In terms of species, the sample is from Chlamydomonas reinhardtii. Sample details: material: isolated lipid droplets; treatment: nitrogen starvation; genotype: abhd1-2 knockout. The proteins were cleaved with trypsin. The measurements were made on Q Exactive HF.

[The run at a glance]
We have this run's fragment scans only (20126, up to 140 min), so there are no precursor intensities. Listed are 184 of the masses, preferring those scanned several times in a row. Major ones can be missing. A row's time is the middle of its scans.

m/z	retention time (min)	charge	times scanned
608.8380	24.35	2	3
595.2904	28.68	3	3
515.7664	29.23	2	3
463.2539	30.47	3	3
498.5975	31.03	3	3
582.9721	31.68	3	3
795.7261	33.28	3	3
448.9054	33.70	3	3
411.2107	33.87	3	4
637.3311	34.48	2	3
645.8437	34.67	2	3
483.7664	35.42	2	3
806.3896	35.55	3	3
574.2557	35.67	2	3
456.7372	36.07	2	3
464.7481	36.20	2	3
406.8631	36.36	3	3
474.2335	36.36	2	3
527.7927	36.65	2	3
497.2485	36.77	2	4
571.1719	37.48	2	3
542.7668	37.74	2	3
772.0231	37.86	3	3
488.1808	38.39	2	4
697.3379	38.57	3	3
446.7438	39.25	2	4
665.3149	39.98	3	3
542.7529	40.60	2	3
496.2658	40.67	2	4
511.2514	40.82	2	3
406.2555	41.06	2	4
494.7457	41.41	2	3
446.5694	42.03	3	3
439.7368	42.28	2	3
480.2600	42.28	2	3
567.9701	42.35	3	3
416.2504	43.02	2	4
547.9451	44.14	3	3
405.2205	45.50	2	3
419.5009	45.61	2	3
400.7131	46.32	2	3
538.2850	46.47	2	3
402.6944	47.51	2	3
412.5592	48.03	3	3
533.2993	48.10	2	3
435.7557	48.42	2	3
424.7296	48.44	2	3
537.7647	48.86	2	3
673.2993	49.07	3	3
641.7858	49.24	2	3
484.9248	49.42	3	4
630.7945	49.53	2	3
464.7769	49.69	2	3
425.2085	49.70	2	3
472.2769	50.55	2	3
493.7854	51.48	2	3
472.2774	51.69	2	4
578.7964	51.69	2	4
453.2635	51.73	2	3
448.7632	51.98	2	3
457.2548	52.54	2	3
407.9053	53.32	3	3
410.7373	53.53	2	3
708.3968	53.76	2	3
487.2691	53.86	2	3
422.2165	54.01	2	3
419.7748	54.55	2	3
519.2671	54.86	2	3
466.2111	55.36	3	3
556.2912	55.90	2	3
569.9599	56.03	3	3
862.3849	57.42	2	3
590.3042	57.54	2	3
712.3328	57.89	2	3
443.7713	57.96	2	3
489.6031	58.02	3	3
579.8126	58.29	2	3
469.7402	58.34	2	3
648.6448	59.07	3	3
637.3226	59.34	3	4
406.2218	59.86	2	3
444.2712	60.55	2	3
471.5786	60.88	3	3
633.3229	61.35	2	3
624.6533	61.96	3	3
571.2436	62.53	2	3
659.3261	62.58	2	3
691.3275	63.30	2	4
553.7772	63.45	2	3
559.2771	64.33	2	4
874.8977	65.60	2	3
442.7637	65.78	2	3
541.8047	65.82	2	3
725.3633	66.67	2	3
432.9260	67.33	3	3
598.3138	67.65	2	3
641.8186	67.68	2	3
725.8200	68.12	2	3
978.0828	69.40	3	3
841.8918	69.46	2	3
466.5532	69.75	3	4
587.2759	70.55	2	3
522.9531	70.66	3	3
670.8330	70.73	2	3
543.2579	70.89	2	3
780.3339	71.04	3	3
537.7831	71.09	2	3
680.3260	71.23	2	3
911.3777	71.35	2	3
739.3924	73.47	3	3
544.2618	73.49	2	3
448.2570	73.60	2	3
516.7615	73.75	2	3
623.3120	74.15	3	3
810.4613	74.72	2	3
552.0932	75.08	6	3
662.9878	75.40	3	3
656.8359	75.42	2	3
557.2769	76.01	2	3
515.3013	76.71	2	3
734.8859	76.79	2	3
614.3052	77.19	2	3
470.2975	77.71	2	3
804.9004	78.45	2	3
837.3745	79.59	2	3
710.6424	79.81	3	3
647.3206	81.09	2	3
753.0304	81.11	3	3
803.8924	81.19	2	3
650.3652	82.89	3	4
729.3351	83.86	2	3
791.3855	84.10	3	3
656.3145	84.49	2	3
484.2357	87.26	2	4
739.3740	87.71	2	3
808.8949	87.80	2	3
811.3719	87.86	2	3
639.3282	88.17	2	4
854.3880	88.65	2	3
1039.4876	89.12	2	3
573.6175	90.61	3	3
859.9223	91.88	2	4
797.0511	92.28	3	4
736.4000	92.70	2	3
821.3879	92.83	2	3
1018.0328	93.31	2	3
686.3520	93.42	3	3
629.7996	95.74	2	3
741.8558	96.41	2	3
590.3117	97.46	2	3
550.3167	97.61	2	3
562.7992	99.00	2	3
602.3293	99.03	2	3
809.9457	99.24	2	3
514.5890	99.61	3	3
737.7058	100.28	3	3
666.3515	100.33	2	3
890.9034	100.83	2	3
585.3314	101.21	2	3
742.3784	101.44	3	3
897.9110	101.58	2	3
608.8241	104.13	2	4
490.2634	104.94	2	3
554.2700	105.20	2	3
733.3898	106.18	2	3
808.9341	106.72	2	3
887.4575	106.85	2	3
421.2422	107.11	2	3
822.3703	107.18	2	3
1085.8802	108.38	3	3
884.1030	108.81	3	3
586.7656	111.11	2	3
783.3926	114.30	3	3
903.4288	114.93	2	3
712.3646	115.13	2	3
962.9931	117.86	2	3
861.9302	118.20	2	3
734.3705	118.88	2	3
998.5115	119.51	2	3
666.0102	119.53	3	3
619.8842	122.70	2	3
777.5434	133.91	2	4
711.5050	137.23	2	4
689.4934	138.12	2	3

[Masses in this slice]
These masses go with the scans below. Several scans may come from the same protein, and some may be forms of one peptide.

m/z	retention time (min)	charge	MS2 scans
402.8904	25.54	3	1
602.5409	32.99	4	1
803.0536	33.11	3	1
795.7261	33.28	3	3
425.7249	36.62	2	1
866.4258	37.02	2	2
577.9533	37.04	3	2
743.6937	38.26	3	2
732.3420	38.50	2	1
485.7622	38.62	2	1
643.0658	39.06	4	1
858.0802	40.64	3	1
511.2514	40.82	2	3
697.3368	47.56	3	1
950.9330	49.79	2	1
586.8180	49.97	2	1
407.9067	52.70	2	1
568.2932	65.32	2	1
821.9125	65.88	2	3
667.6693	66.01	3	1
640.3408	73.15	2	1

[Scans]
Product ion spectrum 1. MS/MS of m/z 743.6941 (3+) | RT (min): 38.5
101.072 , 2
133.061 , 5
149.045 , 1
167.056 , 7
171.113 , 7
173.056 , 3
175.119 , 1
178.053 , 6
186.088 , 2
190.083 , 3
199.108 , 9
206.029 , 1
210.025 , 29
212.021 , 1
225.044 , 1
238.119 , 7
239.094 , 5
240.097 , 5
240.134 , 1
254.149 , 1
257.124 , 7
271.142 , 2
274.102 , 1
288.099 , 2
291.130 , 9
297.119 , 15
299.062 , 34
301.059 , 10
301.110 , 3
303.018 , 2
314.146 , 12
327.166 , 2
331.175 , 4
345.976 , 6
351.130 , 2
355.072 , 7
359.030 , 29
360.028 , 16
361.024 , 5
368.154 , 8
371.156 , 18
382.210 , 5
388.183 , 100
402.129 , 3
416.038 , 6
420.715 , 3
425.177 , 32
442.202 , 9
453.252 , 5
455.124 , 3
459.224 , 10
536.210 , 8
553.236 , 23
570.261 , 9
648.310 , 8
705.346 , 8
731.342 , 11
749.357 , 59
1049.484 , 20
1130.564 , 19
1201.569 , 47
Labelled peaks: 133.06 = y1 +N | 190.08 = y2 +G | 291.13 = y3 +T | 388.18 = y4 +P | 459.22 = y5 +A | 186.09 = b2 +QG | 314.15 = b3 +Q | 442.20 = b4 +Q | 570.26 = b5 +Q | 173.06 = y2-17 | 274.10 = y3-17 | 371.16 = y4-17 | 297.12 = b3-17 | 425.18 = b4-17 | 553.24 = b5-17 | 101.07 = a1 | 240.13 = PAA internal | 254.15 = PGV internal | 271.14 = QAA internal | 327.17 = APTG internal | 368.15 = EHT internal | 382.21 = PGVQ internal
Peptide call: QGQQQPAAAAEHTPGVQAAPTGN - probable, 90%
From: Uncharacterized protein (CHLRE_06g278102v5, A0A2K3DNW4)

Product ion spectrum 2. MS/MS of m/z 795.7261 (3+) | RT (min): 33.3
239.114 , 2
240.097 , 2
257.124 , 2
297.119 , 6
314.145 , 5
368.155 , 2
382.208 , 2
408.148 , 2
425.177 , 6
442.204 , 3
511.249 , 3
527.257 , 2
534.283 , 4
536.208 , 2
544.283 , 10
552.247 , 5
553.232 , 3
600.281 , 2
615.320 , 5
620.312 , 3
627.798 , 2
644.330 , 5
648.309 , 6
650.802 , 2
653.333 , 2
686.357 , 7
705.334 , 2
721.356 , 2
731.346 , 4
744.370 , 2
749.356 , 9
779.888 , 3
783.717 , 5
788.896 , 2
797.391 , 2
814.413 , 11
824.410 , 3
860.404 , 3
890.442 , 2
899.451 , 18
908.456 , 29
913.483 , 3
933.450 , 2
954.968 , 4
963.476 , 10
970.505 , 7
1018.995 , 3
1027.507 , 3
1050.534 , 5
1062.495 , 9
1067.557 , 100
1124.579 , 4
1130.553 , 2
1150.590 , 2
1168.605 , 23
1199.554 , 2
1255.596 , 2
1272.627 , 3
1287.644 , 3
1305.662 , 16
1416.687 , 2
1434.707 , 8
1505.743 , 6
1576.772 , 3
Against scan 1, this peptide measures about 156.10 Da heavier. The peaks in common include that scan's b3 and b4. Shifted by that mass: scan 1's y4 to 544.28 (y5 here), y5 to 615.32 (y6 here).
Labelled peaks: 544.28 = y5 | 615.32 = y6 +A | 686.36 = y7 +A | 814.41 = y8 +Q | 913.48 = y9 +V | 970.51 = y10 +G | 1067.56 = y11 +P | 534.28 = y11(2+) | 1168.61 = y12 +T | 1305.66 = y13 +H | 653.33 = y13(2+) | 1434.71 = y14 +E | 1505.74 = y15 +A | 1576.77 = y16 +A | 788.90 = y16(2+) | 824.41 = y17(2+) +A | 908.46 = y19(2+) +PA | 314.15 = b3 +QGQ | 442.20 = b4 +Q | 527.26 = y5-17 | 797.39 = y8-17 | 1050.53 = y11-17 | 1150.59 = y12-18 | 1287.64 = y13-18 | 644.33 = y13-18(2+) | 1416.69 = y14-18 | 744.37 = y15-18(2+) | 779.89 = y16-18(2+) | 899.45 = y19-18(2+) | 963.48 = y20-18(2+) | 1027.51 = y21-18(2+) | 297.12 = b3-17 | 425.18 = b4-17 | 552.25 = b5-18 | 553.23 = b5-17 | 933.45 = b10-18 | 1062.50 = b11-18 | 1199.55 = b12-18 | 600.28 = b12-18(2+) | 650.80 = b13-18(2+) | 239.11 = HT internal | 257.12 = QQ internal | 368.16 = EHT internal | 382.21 = PGVQ internal | 511.25 = PAAAAE internal
Peptide call: QGQQQPAAAAEHTPGVQAAPTGNR - secure, 98%
From: Uncharacterized protein (CHLRE_06g278102v5, A0A2K3DNW4)

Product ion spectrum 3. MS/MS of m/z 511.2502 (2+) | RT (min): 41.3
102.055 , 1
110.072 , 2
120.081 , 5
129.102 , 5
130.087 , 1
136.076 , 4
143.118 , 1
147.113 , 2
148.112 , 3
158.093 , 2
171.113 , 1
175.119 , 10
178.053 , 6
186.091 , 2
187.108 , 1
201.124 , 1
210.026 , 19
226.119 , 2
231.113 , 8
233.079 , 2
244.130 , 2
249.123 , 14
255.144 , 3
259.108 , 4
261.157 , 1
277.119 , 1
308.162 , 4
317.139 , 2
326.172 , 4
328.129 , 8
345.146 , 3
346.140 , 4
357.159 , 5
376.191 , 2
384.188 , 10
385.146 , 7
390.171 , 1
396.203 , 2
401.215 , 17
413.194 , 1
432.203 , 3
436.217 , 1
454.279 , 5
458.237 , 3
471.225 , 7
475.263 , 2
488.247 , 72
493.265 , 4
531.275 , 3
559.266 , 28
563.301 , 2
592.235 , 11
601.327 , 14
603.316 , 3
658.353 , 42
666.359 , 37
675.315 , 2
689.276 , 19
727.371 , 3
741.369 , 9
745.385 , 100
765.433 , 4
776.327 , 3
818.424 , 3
Labelled peaks: 175.12 = y1 +R | 401.22 = y3 +PE | 488.25 = y4 +S | 601.33 = y5 +I | 658.35 = y6 +G | 745.39 = y7 +S | 277.12 = b2 +EF | 158.09 = y1-17 | 384.19 = y3-17 | 471.23 = y4-17 | 727.37 = y7-18 | 259.11 = b2-18 | 346.14 = b3-18 | 102.06 = a1 | 249.12 = a2 | 143.12 = GI-28 internal | 171.11 = GI internal | 201.12 = IS internal | 120.08 = immonium F
Peptide call: EFSGISPER - secure, 99%
From: Dolichyl-diphosphooligosaccharide--protein glycosyltransferase subunit DAD1 (CHLRE_02g108400v5, A8I3Q3)

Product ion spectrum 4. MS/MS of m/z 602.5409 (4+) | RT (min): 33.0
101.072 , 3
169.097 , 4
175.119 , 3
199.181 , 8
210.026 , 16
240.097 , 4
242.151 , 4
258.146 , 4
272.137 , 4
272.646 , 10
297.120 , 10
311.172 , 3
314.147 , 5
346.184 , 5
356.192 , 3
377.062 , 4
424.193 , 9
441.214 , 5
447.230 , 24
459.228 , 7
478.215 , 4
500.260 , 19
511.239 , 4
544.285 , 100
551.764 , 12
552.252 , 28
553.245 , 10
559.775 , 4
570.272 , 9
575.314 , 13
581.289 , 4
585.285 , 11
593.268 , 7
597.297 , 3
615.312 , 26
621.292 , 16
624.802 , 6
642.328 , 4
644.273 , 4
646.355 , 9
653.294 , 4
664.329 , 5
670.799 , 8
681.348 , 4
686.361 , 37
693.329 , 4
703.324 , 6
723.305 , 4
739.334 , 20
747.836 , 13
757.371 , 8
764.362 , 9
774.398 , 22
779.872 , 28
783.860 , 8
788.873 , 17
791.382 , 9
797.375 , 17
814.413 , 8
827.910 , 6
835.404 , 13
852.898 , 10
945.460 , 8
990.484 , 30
Against scan 2, the neutral mass is about 21.98 Da heavier. Recurring here: that scan's b3, y5, y6, y7 and y8. Shifted by that mass, divided by the ion's charge: that scan's y17(2+) to 835.40.
Labelled peaks: 175.12 = y1 +R | 346.18 = y3 +GN | 447.23 = y4 +T | 544.29 = y5 +P | 272.65 = y5(2+) | 615.31 = y6 +A | 686.36 = y7 +A | 814.41 = y8 +Q | 764.36 = y15(2+) | 835.40 = y17(2+) +AA | 314.15 = b3 +QGQ | 570.27 = b5 +QQ | 670.80 = b13(2+) | 747.84 = b15(2+) +PG | 797.38 = b16(2+) +V | 272.14 = y2-17 | 297.12 = b3-17 | 424.19 = b4-18 | 552.25 = b5-18 | 553.25 = b5-17 | 791.38 = b8-18 | 739.33 = b15-17(2+) | 788.87 = b16-17(2+) | 852.90 = b17-17(2+) | 101.07 = a1 | 169.10 = PA internal | 311.17 = PAAA internal | 356.19 = GVQA internal
Peptide call: QGQQQPAAAAEHTPGVQAAPTGNR + a sodium ion in place of a proton (+21.982 Da) (site open) - probable, 90%
From: Uncharacterized protein (CHLRE_06g278102v5, A0A2K3DNW4)

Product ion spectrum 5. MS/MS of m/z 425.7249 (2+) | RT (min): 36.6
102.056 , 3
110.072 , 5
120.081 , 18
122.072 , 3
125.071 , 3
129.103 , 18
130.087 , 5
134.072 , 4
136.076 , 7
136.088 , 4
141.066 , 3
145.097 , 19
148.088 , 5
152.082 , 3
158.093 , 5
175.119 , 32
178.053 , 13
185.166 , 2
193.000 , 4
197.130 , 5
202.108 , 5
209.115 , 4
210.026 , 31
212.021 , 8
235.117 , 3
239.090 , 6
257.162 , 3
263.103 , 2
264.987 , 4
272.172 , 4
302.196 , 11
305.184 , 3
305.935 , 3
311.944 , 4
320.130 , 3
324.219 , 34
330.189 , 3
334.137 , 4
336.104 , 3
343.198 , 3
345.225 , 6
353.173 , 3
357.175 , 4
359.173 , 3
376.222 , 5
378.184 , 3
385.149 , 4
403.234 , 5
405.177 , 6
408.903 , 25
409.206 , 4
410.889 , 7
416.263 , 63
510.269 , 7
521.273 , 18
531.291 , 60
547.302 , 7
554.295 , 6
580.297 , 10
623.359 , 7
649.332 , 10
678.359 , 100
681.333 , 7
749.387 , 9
Labelled peaks: 175.12 = y1 +R | 345.23 = y3 +AV | 416.26 = y4 +A | 531.29 = y5 +D | 678.36 = y6 +F | 158.09 = y1-17 | 257.16 = y2-17 | 145.10 = a2 | 263.10 = FD internal | 405.18 = AFDA internal | 120.08 = immonium F
Peptide call: TAFDAAVR - secure, 99%
From: Peptidase M24 domain-containing protein (CHLRE_13g604650v5, A8JAW4)

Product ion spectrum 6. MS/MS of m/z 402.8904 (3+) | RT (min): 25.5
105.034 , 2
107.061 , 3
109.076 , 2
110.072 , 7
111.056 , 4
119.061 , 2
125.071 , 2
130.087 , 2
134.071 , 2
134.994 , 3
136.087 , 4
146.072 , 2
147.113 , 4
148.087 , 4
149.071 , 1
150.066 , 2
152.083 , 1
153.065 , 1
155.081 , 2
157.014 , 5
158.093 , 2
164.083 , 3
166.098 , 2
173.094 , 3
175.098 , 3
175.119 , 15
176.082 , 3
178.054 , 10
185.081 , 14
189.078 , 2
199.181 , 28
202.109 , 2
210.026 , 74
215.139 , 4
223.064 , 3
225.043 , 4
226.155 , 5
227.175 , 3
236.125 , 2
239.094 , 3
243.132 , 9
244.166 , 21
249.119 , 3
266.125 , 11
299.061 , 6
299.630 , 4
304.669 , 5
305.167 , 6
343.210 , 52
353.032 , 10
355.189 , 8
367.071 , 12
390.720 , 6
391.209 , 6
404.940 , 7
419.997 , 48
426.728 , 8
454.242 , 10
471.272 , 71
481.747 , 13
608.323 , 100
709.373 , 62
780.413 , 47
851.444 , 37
Labelled peaks: 175.12 = y1 +R | 343.21 = y3 +PA | 471.27 = y4 +Q | 608.32 = y5 +H | 304.67 = y5(2+) | 709.37 = y6 +T | 355.19 = y6(2+) | 780.41 = y7 +A | 851.44 = y8 +A | 227.18 = b2 +LL | 158.09 = y1-17 | 454.24 = y4-17 | 481.75 = y9-18(2+) | 199.18 = a2 | 155.08 = AT-18 internal | 173.09 = AT internal | 215.14 = LE-28 internal | 243.13 = LE internal | 266.13 = HQ internal | 110.07 = immonium H
Peptide call: LLEAATHQPAR - secure, 99%
From: Uncharacterized protein (CHLRE_09g407850v5, A0A2K3DFF3)

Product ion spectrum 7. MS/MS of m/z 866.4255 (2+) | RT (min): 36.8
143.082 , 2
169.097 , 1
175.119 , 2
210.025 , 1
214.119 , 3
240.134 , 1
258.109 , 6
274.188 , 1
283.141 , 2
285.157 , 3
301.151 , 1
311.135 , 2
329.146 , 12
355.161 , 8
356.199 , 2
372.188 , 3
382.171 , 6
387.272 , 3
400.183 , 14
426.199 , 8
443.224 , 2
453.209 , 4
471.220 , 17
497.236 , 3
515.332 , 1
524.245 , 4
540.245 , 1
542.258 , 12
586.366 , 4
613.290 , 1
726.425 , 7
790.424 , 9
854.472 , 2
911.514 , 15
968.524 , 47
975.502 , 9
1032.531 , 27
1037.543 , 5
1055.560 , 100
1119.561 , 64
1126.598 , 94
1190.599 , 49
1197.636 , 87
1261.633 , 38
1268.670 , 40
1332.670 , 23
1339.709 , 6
Labelled peaks: 175.12 = y1 +R | 274.19 = y2 +V | 387.27 = y3 +L | 515.33 = y4 +Q | 586.37 = y5 +A | 790.42 = y7 +GM[+15.9949] | 975.50 = y9 +GQ | 1032.53 = y10 +G | 1119.56 = y11 +S | 1190.60 = y12 +A | 1261.63 = y13 +A | 1332.67 = y14 +A | 143.08 = b2 +AA | 214.12 = b3 +A | 329.15 = b4 +D | 400.18 = b5 +A | 471.22 = b6 +A | 542.26 = b7 +A | 613.29 = b8 +A | 726.43 = y7-64 | 968.52 = y10-64 | 1055.56 = y11-64 | 1126.60 = y12-64 | 1197.64 = y13-64 | 1268.67 = y14-64 | 1339.71 = y15-64 | 311.14 = b4-18 | 382.17 = b5-18 | 453.21 = b6-18 | 524.25 = b7-18 | 301.15 = a4 | 372.19 = a5 | 443.22 = a6 | 258.11 = AAD internal | 285.16 = AAAA internal
Peptide call: AAADAAAASGGQGM[+15.9949]AQLVR - secure, 99%
From: Phospholipid/glycerol acyltransferase domain-containing protein (CHLRE_17g707300v5, A0A2K3CPD5)

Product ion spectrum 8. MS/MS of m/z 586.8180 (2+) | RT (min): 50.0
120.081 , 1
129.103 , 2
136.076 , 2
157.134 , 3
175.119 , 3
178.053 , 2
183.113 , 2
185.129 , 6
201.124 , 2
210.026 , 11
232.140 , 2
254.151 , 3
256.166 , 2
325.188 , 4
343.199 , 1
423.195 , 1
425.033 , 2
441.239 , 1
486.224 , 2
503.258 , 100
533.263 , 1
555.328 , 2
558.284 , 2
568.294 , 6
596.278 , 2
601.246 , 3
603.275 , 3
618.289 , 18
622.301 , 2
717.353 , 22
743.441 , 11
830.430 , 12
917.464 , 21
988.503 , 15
Labelled peaks: 175.12 = y1 +R | 232.14 = y2 +G | 503.26 = y5 +PSS | 618.29 = y6 +D | 717.35 = y7 +V | 830.43 = y8 +L | 917.46 = y9 +S | 988.50 = y10 +A | 185.13 = b2 +LA | 256.17 = b3 +A | 343.20 = b4 +S | 325.19 = b4-18 | 157.13 = a2 | 183.11 = SL-18 internal | 201.12 = SL internal
Peptide call: LAASLVDPSSGR - secure, 99%
From: Aldose 1-epimerase (CHLRE_06g262050v5, A8HXA9)

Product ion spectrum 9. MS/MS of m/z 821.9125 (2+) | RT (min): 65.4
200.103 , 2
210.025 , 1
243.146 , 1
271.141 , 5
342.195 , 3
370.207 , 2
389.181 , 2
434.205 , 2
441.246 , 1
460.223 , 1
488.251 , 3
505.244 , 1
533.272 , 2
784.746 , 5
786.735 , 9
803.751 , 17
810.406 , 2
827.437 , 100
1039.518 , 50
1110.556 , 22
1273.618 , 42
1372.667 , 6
Labelled peaks: 827.44 = y8 | 1039.52 = y10 +PD | 1110.56 = y11 +A | 1273.62 = y12 +Y | 200.10 = b3 +GAA | 271.14 = b4 +A | 370.21 = b5 +V | 533.27 = b6 +Y | 810.41 = y8-17 | 243.15 = a4
Peptide call: GAAAVYAPDPNAGALER - probable, 90%
From: Uncharacterized protein (CHLRE_06g278102v5, A0A2K3DNW4)

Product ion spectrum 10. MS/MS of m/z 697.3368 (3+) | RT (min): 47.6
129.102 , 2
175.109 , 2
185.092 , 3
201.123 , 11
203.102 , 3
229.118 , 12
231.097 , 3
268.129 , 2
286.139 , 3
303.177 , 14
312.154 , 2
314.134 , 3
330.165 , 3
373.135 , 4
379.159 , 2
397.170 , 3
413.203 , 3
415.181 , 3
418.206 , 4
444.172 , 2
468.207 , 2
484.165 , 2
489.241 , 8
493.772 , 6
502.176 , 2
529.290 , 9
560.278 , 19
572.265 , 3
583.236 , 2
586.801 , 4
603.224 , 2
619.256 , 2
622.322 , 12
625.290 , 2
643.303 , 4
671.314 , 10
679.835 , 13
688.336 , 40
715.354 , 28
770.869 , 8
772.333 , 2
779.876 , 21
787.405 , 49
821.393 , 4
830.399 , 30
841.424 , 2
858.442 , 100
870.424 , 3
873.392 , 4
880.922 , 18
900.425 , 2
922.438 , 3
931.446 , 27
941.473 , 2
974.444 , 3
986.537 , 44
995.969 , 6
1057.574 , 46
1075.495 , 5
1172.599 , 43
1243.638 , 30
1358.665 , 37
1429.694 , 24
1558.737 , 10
Labelled peaks: 303.18 = y3 +AGR | 418.21 = y4 +D | 489.24 = y5 +A | 560.28 = y6 +A | 688.34 = y7 +Q | 787.41 = y8 +V | 858.44 = y9 +A | 986.54 = y10 +K | 493.77 = y10(2+) | 1057.57 = y11 +A | 529.29 = y11(2+) | 1172.60 = y12 +D | 586.80 = y12(2+) | 1243.64 = y13 +A | 622.32 = y13(2+) | 1358.67 = y14 +D | 679.84 = y14(2+) | 1429.69 = y15 +A | 715.35 = y15(2+) | 1558.74 = y16 +E | 779.88 = y16(2+) | 830.40 = y17(2+) +T | 880.92 = y18(2+) +T | 931.45 = y19(2+) +T | 995.97 = y20(2+) +E | 229.12 = b2 +VE | 330.17 = b3 +T | 671.31 = y7-17 | 770.87 = y16-18(2+) | 821.39 = y17-18(2+) | 922.44 = y19-18(2+) | 312.15 = b3-18 | 413.20 = b4-18 | 201.12 = a2 | 175.11 = TT-28 internal | 185.09 = TT-18 internal | 203.10 = TT internal | 231.10 = ET internal | 373.14 = ADAD internal
Peptide call: VETTTEADADAKAVQAADAGR - secure, 99%
From: Uncharacterized protein (CHLRE_06g278102v5, A0A2K3DNW4)

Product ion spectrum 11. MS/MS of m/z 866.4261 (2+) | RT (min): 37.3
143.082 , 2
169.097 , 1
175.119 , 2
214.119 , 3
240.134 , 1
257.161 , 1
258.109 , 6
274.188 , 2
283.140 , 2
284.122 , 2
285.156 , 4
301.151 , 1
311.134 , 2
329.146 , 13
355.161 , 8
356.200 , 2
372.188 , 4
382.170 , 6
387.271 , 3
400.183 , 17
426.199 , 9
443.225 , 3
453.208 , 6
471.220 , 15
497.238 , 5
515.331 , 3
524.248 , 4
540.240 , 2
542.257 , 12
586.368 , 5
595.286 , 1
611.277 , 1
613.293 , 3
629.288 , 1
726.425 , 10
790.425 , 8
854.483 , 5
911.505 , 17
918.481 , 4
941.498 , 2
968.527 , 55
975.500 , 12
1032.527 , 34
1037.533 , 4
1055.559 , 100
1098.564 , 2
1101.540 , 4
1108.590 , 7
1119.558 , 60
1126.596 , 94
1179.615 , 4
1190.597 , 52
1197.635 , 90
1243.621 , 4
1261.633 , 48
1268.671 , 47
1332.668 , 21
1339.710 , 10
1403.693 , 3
Same precursor as scan 7. Recurring here: scan 7's y5, y7, y9, y10, y11, y12, y13 and y14.
Labelled peaks: 175.12 = y1 +R | 274.19 = y2 +V | 387.27 = y3 +L | 515.33 = y4 +Q | 586.37 = y5 +A | 790.43 = y7 +GM[+15.9949] | 918.48 = y8 +Q | 975.50 = y9 +G | 1032.53 = y10 +G | 1119.56 = y11 +S | 1190.60 = y12 +A | 1261.63 = y13 +A | 1332.67 = y14 +A | 143.08 = b2 +AA | 214.12 = b3 +A | 329.15 = b4 +D | 400.18 = b5 +A | 471.22 = b6 +A | 542.26 = b7 +A | 613.29 = b8 +A | 257.16 = y2-17 | 726.43 = y7-64 | 854.48 = y8-64 | 911.51 = y9-64 | 968.53 = y10-64 | 1055.56 = y11-64 | 1101.54 = y11-18 | 1126.60 = y12-64 | 1197.64 = y13-64 | 1243.62 = y13-18 | 1268.67 = y14-64 | 1339.71 = y15-64 | 311.13 = b4-18 | 382.17 = b5-18 | 453.21 = b6-18 | 524.25 = b7-18 | 595.29 = b8-18 | 301.15 = a4 | 372.19 = a5 | 443.23 = a6 | 258.11 = AAD internal | 285.16 = AAAA internal
Peptide call: AAADAAAASGGQGM[+15.9949]AQLVR - secure, 99%
From: Phospholipid/glycerol acyltransferase domain-containing protein (CHLRE_17g707300v5, A0A2K3CPD5)

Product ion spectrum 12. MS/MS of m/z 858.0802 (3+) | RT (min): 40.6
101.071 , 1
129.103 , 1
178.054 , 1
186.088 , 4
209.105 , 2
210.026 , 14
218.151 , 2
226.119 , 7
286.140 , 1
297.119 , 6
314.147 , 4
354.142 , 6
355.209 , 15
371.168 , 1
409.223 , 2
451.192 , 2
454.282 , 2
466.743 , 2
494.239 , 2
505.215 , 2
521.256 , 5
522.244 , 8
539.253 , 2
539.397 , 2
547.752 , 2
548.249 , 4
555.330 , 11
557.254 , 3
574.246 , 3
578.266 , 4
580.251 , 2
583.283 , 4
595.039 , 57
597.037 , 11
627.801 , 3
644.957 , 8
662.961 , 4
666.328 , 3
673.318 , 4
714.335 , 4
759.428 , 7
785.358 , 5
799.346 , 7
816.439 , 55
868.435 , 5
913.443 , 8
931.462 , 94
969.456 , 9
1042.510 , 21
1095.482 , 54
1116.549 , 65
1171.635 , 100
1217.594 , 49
Labelled peaks: 218.15 = y2 +AK | 355.21 = y3 +H | 454.28 = y4 +V | 555.33 = y5 +T | 759.43 = y7 +GF | 816.44 = y8 +G | 931.46 = y9 +N[+0.9840] | 1116.55 = y11 +GQ | 1217.59 = y12 +T | 186.09 = b2 +QG | 314.15 = b3 +Q | 371.17 = b4 +G | 539.25 = b6 +PA | 129.10 = y1-18 | 913.44 = y9-18 | 1042.51 = y10-17 | 297.12 = b3-17 | 354.14 = b4-17 | 451.19 = b5-17 | 521.26 = b6-18 | 578.27 = b7-18 | 1095.48 = b12-17 | 547.75 = b12-18(2+) | 548.25 = b12-17(2+) | 101.07 = a1 | 209.11 = HA internal | 226.12 = GPA internal | 286.14 = ADV internal | 409.22 = TVHA internal
Peptide call: QGQGPAGSDKADVAATGQN[+0.9840]GGFTVHAK picked at isotope +2 - probable, 90%
From: Phospholipid/glycerol acyltransferase domain-containing protein (CHLRE_17g707300v5, A0A2K3CPD5)

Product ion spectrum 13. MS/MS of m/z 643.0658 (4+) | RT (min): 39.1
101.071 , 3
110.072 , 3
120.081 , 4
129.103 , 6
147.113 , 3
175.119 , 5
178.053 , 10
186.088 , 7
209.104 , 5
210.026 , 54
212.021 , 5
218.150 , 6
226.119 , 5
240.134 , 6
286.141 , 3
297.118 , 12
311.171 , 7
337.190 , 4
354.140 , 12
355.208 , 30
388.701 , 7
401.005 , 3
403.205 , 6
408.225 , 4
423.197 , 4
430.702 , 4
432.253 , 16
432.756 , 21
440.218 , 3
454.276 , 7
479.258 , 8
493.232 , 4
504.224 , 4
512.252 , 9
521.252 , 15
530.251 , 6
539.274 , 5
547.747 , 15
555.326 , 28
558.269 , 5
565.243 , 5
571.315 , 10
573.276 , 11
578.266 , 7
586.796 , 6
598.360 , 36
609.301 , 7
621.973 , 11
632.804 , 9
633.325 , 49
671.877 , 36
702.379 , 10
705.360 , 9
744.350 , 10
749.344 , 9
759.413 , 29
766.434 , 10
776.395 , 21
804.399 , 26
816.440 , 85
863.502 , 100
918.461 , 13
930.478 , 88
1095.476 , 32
Labelled peaks: 147.11 = y1 +K | 218.15 = y2 +A | 355.21 = y3 +H | 454.28 = y4 +V | 555.33 = y5 +T | 759.41 = y7 +GF | 816.44 = y8 +G | 930.48 = y9 +N | 186.09 = b2 +QG | 129.10 = y1-18 | 297.12 = b3-17 | 354.14 = b4-17 | 521.25 = b6-18 | 578.27 = b7-18 | 1095.48 = b12-17 | 547.75 = b12-18(2+) | 632.80 = b14-18(2+) | 101.07 = a1 | 226.12 = GPA internal | 286.14 = ADV internal | 110.07 = immonium H | 120.08 = immonium F
Peptide call: QGQGPAGSDKADVAATGQNGGFTVHAK - probable, 90%
From: Phospholipid/glycerol acyltransferase domain-containing protein (CHLRE_17g707300v5, A0A2K3CPD5)

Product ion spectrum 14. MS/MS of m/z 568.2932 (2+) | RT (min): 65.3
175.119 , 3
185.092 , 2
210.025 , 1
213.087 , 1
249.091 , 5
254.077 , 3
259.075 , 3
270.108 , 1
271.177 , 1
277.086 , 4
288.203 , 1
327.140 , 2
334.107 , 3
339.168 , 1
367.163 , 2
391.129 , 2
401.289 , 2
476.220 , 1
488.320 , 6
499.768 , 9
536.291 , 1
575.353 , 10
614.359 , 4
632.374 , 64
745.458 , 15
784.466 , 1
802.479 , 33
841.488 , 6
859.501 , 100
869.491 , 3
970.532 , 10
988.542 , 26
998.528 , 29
Labelled peaks: 175.12 = y1 +R | 288.20 = y2 +L | 401.29 = y3 +L | 488.32 = y4 +S | 575.35 = y5 +S | 632.37 = y6 +G | 745.46 = y7 +L | 802.48 = y8 +G | 859.50 = y9 +G | 988.54 = y10 +E | 277.09 = b2 +M[+15.9949]E | 334.11 = b3 +G | 391.13 = b4 +G | 271.18 = y2-17 | 614.36 = y6-18 | 784.47 = y8-18 | 841.49 = y9-18 | 970.53 = y10-18 | 213.09 = b2-64 | 259.08 = b2-18 | 270.11 = b3-64 | 249.09 = a2 | 536.29 = p-64(2+)
Peptide call: M[+15.9949]EGGLGSSLLR - secure, 99%
From: Uncharacterized protein (CHLRE_02g115850v5, A0A2K3E399)

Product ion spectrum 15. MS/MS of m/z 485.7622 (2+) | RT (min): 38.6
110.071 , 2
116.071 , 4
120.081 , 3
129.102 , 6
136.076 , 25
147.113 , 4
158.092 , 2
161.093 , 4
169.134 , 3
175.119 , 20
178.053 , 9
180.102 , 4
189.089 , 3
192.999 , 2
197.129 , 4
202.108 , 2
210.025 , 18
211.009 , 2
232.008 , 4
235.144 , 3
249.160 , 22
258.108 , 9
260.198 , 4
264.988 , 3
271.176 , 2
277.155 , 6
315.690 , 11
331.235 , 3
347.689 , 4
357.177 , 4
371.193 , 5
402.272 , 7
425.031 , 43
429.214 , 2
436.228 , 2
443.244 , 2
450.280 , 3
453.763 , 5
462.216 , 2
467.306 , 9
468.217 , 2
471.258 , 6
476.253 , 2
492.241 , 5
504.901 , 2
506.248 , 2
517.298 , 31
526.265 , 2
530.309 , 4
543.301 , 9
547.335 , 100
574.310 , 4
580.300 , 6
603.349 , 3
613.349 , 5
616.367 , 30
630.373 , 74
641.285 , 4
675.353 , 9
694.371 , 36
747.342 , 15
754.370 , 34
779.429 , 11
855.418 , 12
Labelled peaks: 175.12 = y1 +R | 450.28 = y3 +FK | 547.34 = y4 +P | 694.37 = y5 +M[+15.9949] | 347.69 = y5(2+) | 277.16 = b2 +YI | 158.09 = y1-17 | 530.31 = y4-17 | 630.37 = y5-64 | 315.69 = y5-64(2+) | 249.16 = a2 | 453.76 = p-64(2+) | 120.08 = immonium F | 136.08 = immonium Y
Peptide call: YIM[+15.9949]PFKR - uncertain, 55%
From: Phospholipid/glycerol acyltransferase domain-containing protein (CHLRE_17g707300v5, A0A2K3CPD5), if the peptide is right

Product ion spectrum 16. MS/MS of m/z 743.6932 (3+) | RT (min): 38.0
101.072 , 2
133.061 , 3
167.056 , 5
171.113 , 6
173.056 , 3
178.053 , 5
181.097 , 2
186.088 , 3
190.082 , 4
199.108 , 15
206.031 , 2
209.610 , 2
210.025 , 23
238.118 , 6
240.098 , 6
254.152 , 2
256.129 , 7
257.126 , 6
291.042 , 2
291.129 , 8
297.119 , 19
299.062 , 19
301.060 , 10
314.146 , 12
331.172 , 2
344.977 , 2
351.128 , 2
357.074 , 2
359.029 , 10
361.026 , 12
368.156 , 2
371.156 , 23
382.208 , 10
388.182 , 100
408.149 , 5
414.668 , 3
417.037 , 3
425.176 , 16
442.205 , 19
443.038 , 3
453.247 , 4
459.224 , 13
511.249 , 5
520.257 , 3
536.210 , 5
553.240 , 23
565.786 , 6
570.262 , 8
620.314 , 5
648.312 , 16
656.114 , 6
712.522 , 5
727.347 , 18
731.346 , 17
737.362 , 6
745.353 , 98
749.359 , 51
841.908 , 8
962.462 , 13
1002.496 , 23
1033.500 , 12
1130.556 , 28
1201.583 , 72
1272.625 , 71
The same precursor as scan 1. Shared peaks include that scan's b3, b4, b5, y1, y2, y3, y4 and y5.
Labelled peaks: 133.06 = y1 +N | 190.08 = y2 +G | 291.13 = y3 +T | 388.18 = y4 +P | 459.22 = y5 +A | 186.09 = b2 +QG | 314.15 = b3 +Q | 442.21 = b4 +Q | 570.26 = b5 +Q | 173.06 = y2-17 | 371.16 = y4-17 | 737.36 = y16-18(2+) | 297.12 = b3-17 | 425.18 = b4-17 | 553.24 = b5-17 | 101.07 = a1 | 238.12 = TPG-18 internal | 254.15 = PGV internal | 256.13 = TPG internal | 368.16 = EHT internal | 382.21 = PGVQ internal | 453.25 = PGVQA internal | 511.25 = PAAAAE internal
Peptide call: QGQQQPAAAAEHTPGVQAAPTGN - probable, 90%
From: Uncharacterized protein (CHLRE_06g278102v5, A0A2K3DNW4)

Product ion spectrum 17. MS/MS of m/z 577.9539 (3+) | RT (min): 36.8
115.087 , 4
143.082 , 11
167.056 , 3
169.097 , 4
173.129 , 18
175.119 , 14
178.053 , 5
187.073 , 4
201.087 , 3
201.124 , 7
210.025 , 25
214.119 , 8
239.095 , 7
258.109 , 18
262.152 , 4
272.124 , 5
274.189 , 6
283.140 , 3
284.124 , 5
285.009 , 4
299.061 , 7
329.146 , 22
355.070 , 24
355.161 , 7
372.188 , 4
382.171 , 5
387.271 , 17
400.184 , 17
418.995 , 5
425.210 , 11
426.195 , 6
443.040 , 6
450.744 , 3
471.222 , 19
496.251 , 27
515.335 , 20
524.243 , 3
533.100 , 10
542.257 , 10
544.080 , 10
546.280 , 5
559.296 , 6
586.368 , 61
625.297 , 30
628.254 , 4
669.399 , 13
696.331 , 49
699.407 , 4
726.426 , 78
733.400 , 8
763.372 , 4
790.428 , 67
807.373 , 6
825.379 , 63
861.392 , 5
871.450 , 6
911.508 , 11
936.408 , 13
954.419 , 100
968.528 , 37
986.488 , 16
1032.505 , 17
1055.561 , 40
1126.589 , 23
Same neutral mass as scan 11, at another charge. Shared peaks include that scan's b6, b7, y1, y2, y3, y4, y5 and y7.
Labelled peaks: 175.12 = y1 +R | 274.19 = y2 +V | 387.27 = y3 +L | 515.34 = y4 +Q | 586.37 = y5 +A | 733.40 = y6 +M[+15.9949] | 790.43 = y7 +G | 143.08 = b2 +AA | 214.12 = b3 +A | 329.15 = b4 +D | 400.18 = b5 +A | 471.22 = b6 +A | 542.26 = b7 +A | 726.43 = y7-64 | 911.51 = y9-64 | 968.53 = y10-64 | 1055.56 = y11-64 | 382.17 = b5-18 | 524.24 = b7-18 | 115.09 = a2 | 372.19 = a5 | 258.11 = AAD internal
Peptide call: AAADAAAASGGQGM[+15.9949]AQLVR - secure, 99%
From: Phospholipid/glycerol acyltransferase domain-containing protein (CHLRE_17g707300v5, A0A2K3CPD5)
Probably mixed in: SLEEAEAYSR [z=2] - 201.12 = b2 | 262.15 = y2 | 496.25 = y4 | 625.30 = y5 | 696.33 = y6 | 825.38 = y7 | 954.42 = y8

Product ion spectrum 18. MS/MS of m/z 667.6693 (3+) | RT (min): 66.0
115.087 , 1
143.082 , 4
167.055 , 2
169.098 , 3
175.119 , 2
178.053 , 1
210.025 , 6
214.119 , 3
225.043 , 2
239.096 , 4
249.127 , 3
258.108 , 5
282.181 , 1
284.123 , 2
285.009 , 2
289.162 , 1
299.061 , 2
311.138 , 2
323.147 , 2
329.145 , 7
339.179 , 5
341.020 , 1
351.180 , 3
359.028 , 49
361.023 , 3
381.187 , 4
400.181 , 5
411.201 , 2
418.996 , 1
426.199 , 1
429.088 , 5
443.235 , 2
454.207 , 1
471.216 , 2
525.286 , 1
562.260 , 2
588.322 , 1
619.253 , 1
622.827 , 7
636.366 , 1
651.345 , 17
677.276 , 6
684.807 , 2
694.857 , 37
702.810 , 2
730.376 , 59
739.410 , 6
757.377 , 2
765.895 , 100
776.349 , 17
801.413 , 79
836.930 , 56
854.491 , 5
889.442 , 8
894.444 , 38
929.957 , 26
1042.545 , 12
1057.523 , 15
Compared with scan 17, this peptide measures about 269.15 Da heavier. Recurring here: that scan's b2, b3, b4, b5, b6 and y1.
Labelled peaks: 175.12 = y1 +R | 622.83 = y11(2+) | 651.35 = y12(2+) +G | 694.86 = y13(2+) +S | 730.38 = y14(2+) +A | 765.90 = y15(2+) +A | 801.41 = y16(2+) +A | 836.93 = y17(2+) +A | 894.44 = y18(2+) +D | 929.96 = y19(2+) +A | 143.08 = b2 +AA | 214.12 = b3 +A | 329.15 = b4 +D | 400.18 = b5 +A | 471.22 = b6 +A | 443.24 = y3-17 | 854.49 = y7-17 | 1042.55 = y9-17 | 757.38 = y15-17(2+) | 311.14 = b4-18 | 115.09 = a2 | 258.11 = AAD internal
Peptide call: AAADAAAASGGQGMAQLVRER - secure, 99%
From: Phospholipid/glycerol acyltransferase domain-containing protein (CHLRE_17g707300v5, A0A2K3CPD5)

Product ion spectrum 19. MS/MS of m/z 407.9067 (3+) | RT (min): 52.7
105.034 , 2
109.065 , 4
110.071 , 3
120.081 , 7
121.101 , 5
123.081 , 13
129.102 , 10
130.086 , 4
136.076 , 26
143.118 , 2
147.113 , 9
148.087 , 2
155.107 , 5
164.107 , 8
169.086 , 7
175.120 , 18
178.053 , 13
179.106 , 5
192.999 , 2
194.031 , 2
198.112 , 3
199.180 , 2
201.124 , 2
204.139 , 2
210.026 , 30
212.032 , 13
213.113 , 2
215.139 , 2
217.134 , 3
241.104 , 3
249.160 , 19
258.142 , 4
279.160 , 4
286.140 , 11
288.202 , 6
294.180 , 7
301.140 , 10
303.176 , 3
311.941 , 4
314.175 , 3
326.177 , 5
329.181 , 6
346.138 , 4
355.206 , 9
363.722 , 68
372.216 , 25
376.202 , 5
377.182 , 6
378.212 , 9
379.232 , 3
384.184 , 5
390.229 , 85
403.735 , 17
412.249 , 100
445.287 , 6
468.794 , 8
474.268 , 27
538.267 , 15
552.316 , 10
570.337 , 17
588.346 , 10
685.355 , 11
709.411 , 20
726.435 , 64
Labelled peaks: 175.12 = y1 +R | 726.44 = y6 | 363.72 = y6(2+) | 412.25 = y7(2+) +P | 468.79 = y8(2+) +I | 286.14 = b3 +DGI | 709.41 = y6-17 | 355.21 = y6-17(2+) | 403.74 = y7-17(2+) | 258.14 = a3 | 379.23 = IPPA internal
Peptide call: DGIIPPANIRR - uncertain, 55%
From: Partial AB-hydrolase lipase domain-containing protein (CHLRE_12g541352v5, A0A2K3D712), if the peptide is right

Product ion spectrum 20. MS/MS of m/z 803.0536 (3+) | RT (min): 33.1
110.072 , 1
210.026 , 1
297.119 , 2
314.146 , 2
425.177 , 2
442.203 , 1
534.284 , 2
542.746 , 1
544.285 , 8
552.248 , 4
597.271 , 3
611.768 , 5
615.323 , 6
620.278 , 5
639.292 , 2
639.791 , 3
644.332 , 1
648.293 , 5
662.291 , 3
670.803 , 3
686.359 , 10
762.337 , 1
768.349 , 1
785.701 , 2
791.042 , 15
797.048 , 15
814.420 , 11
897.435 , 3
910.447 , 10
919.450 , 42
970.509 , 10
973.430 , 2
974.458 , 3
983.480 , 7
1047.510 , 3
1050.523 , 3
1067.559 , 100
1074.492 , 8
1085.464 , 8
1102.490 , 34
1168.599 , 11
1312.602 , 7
Labelled peaks: 544.29 = y5 | 615.32 = y6 +A | 686.36 = y7 +A | 814.42 = y8 +Q | 970.51 = y10 +GV | 1067.56 = y11 +P | 534.28 = y11(2+) | 1168.60 = y12 +T | 919.45 = y19(2+) | 983.48 = y20(2+) +Q | 1047.51 = y21(2+) +Q | 314.15 = b3 +QGQ | 442.20 = b4 +Q | 1102.49 = b11 | 620.28 = b12(2+) +H | 670.80 = b13(2+) +T | 644.33 = y13-18(2+) | 910.45 = y19-18(2+) | 297.12 = b3-17 | 425.18 = b4-17 | 552.25 = b5-18 | 1085.46 = b11-17 | 611.77 = b12-17(2+) | 662.29 = b13-17(2+) | 1074.49 = a11 | 797.05 = p-18(3+) | 110.07 = immonium H
Peptide call: QGQQQPAAAAEHTPGVQAAPTGNR with a sodium ion in place of a proton (+21.982 Da) (unlocalised) - uncertain, 40%
From: Uncharacterized protein (CHLRE_06g278102v5, A0A2K3DNW4), if the peptide is right

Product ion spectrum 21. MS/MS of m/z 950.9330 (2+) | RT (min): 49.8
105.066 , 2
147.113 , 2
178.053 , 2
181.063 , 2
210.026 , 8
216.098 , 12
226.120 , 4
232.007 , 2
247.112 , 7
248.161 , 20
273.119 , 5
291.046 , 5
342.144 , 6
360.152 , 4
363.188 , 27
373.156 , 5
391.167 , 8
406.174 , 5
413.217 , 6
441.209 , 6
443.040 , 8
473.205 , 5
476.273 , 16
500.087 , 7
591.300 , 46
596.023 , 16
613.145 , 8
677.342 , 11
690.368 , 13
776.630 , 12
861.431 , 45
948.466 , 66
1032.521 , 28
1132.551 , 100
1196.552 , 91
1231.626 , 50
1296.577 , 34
Labelled peaks: 147.11 = y1 +K | 248.16 = y2 +T | 363.19 = y3 +D | 476.27 = y4 +I | 591.30 = y5 +D | 690.37 = y6 +V | 861.43 = y8 +GN | 948.47 = y9 +S | 1196.55 = y11 +TM[+15.9949] | 216.10 = b2 +SQ | 273.12 = b3 +G | 360.15 = b4 +S | 1132.55 = y11-64 | 1231.63 = y12-64 | 342.14 = b4-18 | 441.21 = b5-18 | 247.11 = VM[+15.9949] internal | 391.17 = GSVM[+15.9949] internal
Peptide call: SQGSVM[+15.9949]VTM[+15.9949]SGNVDIDTK - secure, 99%
From: Uncharacterized protein (CHLRE_02g115850v5, A0A2K3E399)

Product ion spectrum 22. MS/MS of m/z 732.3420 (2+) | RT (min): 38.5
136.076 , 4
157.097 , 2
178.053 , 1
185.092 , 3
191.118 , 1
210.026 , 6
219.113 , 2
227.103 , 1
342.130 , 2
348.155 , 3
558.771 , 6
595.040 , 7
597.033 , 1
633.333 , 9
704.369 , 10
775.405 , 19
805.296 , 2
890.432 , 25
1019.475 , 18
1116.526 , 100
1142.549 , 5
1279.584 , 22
Labelled peaks: 633.33 = y7 | 704.37 = y8 +A | 775.41 = y9 +A | 890.43 = y10 +D | 1019.48 = y11 +E | 1116.53 = y12 +P | 558.77 = y12(2+) | 1279.58 = y13 +Y | 185.09 = b2 +SP | 348.16 = b3 +Y | 157.10 = a2 | 227.10 = PE internal | 342.13 = PED internal | 136.08 = immonium Y
Peptide call: SPYPEDAASTAAAGR - secure, 99%
From: Uncharacterized protein (CHLRE_09g407850v5, A0A2K3DFF3)

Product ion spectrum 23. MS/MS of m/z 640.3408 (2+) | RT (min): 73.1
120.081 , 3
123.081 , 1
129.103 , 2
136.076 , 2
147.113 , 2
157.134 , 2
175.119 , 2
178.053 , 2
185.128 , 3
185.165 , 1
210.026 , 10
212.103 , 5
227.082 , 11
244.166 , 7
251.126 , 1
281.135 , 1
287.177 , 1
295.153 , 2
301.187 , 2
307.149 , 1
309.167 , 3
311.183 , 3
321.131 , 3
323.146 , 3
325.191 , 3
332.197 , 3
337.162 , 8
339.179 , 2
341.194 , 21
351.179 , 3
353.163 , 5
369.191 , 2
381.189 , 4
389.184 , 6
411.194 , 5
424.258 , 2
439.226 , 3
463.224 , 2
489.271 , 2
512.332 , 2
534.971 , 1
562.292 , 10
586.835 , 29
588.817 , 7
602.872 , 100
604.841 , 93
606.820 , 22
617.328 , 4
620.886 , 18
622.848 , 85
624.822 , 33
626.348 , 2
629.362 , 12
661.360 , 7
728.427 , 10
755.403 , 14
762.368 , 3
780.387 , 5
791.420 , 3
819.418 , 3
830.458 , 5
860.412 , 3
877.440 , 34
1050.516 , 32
Labelled peaks: 147.11 = y1 +K | 489.27 = y4 +VNE | 617.33 = y5 +Q | 309.17 = y5(2+) | 780.39 = y6 +Y | 877.44 = y7 +P | 439.23 = y7(2+) | 185.13 = b2 +IA | 332.20 = b3 +F | 791.42 = b7 | 129.10 = y1-18 | 762.37 = y6-18 | 860.41 = y7-17 | 157.13 = a2 | 120.08 = immonium F | 136.08 = immonium Y
Peptide call: IAFAPYQVNEK - probable, 90%
From: ornithine carbamoyltransferase (CHLRE_12g489700v5, A8ILJ9)

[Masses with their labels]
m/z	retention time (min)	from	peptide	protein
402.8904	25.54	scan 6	LLEAATHQPAR	Uncharacterized protein (A0A2K3DFF3)
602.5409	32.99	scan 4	QGQQQPAAAAEHTPGVQAAPTGNR + a sodium ion in place of a proton (+21.982 Da) (site open)	Uncharacterized protein (A0A2K3DNW4)
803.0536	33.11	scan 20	QGQQQPAAAAEHTPGVQAAPTGNR and a sodium ion in place of a proton (+21.982 Da), position not fixed by the fragments (only a guess)	Uncharacterized protein (A0A2K3DNW4), if the peptide is right
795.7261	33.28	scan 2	QGQQQPAAAAEHTPGVQAAPTGNR	Uncharacterized protein (A0A2K3DNW4)
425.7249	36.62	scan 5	TAFDAAVR	Peptidase M24 domain-containing protein (A8JAW4)
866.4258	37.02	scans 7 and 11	AAADAAAASGGQGM[+15.9949]AQLVR	Phospholipid/glycerol acyltransferase domain-containing protein (A0A2K3CPD5)
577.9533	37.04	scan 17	AAADAAAASGGQGM[+15.9949]AQLVR	Phospholipid/glycerol acyltransferase domain-containing protein (A0A2K3CPD5)
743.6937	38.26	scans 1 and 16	QGQQQPAAAAEHTPGVQAAPTGN	Uncharacterized protein (A0A2K3DNW4)
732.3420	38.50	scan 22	SPYPEDAASTAAAGR	Uncharacterized protein (A0A2K3DFF3)
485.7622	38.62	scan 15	YIM[+15.9949]PFKR (uncertain)	Phospholipid/glycerol acyltransferase domain-containing protein (A0A2K3CPD5), if the peptide is right
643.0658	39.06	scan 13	QGQGPAGSDKADVAATGQNGGFTVHAK	Phospholipid/glycerol acyltransferase domain-containing protein (A0A2K3CPD5)
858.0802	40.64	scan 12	QGQGPAGSDKADVAATGQN[+0.9840]GGFTVHAK picked at isotope +2	Phospholipid/glycerol acyltransferase domain-containing protein (A0A2K3CPD5)
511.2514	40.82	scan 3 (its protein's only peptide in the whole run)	EFSGISPER	Dolichyl-diphosphooligosaccharide--protein glycosyltransferase subunit DAD1 (A8I3Q3) (rests on one peptide)
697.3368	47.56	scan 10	VETTTEADADAKAVQAADAGR	Uncharacterized protein (A0A2K3DNW4)
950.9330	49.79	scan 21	SQGSVM[+15.9949]VTM[+15.9949]SGNVDIDTK	Uncharacterized protein (A0A2K3E399)
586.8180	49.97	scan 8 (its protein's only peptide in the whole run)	LAASLVDPSSGR	Aldose 1-epimerase (A8HXA9) (rests on one peptide)
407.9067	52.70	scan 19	DGIIPPANIRR (uncertain)	Partial AB-hydrolase lipase domain-containing protein (A0A2K3D712), if the peptide is right
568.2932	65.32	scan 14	M[+15.9949]EGGLGSSLLR	Uncharacterized protein (A0A2K3E399)
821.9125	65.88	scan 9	GAAAVYAPDPNAGALER	Uncharacterized protein (A0A2K3DNW4)
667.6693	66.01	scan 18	AAADAAAASGGQGMAQLVRER	Phospholipid/glycerol acyltransferase domain-containing protein (A0A2K3CPD5)
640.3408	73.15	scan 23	IAFAPYQVNEK	ornithine carbamoyltransferase (A8ILJ9)

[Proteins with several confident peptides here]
- Scans 1, 2, 4, 9, 10 and 16: 4 peptides of Uncharacterized protein (CHLRE_06g278102v5, A0A2K3DNW4). These scans cover residues 143-163 and 169-209 of its 317 residues. Scan 20 may belong here too.
- Scans 6 and 22: 2 peptides of Uncharacterized protein (CHLRE_09g407850v5, A0A2K3DFF3). These scans cover residues 171-196 of its 291 residues.
- Scans 7, 11, 12, 13, 17 and 18: 3 peptides of Phospholipid/glycerol acyltransferase domain-containing protein (CHLRE_17g707300v5, A0A2K3CPD5). These scans cover residues 192-212 and 358-384 of its 386 residues. Scan 15 may belong here too.
- Scans 14 and 21: 2 peptides of Uncharacterized protein (CHLRE_02g115850v5, A0A2K3E399). These scans cover residues 52-80 of its 267 residues.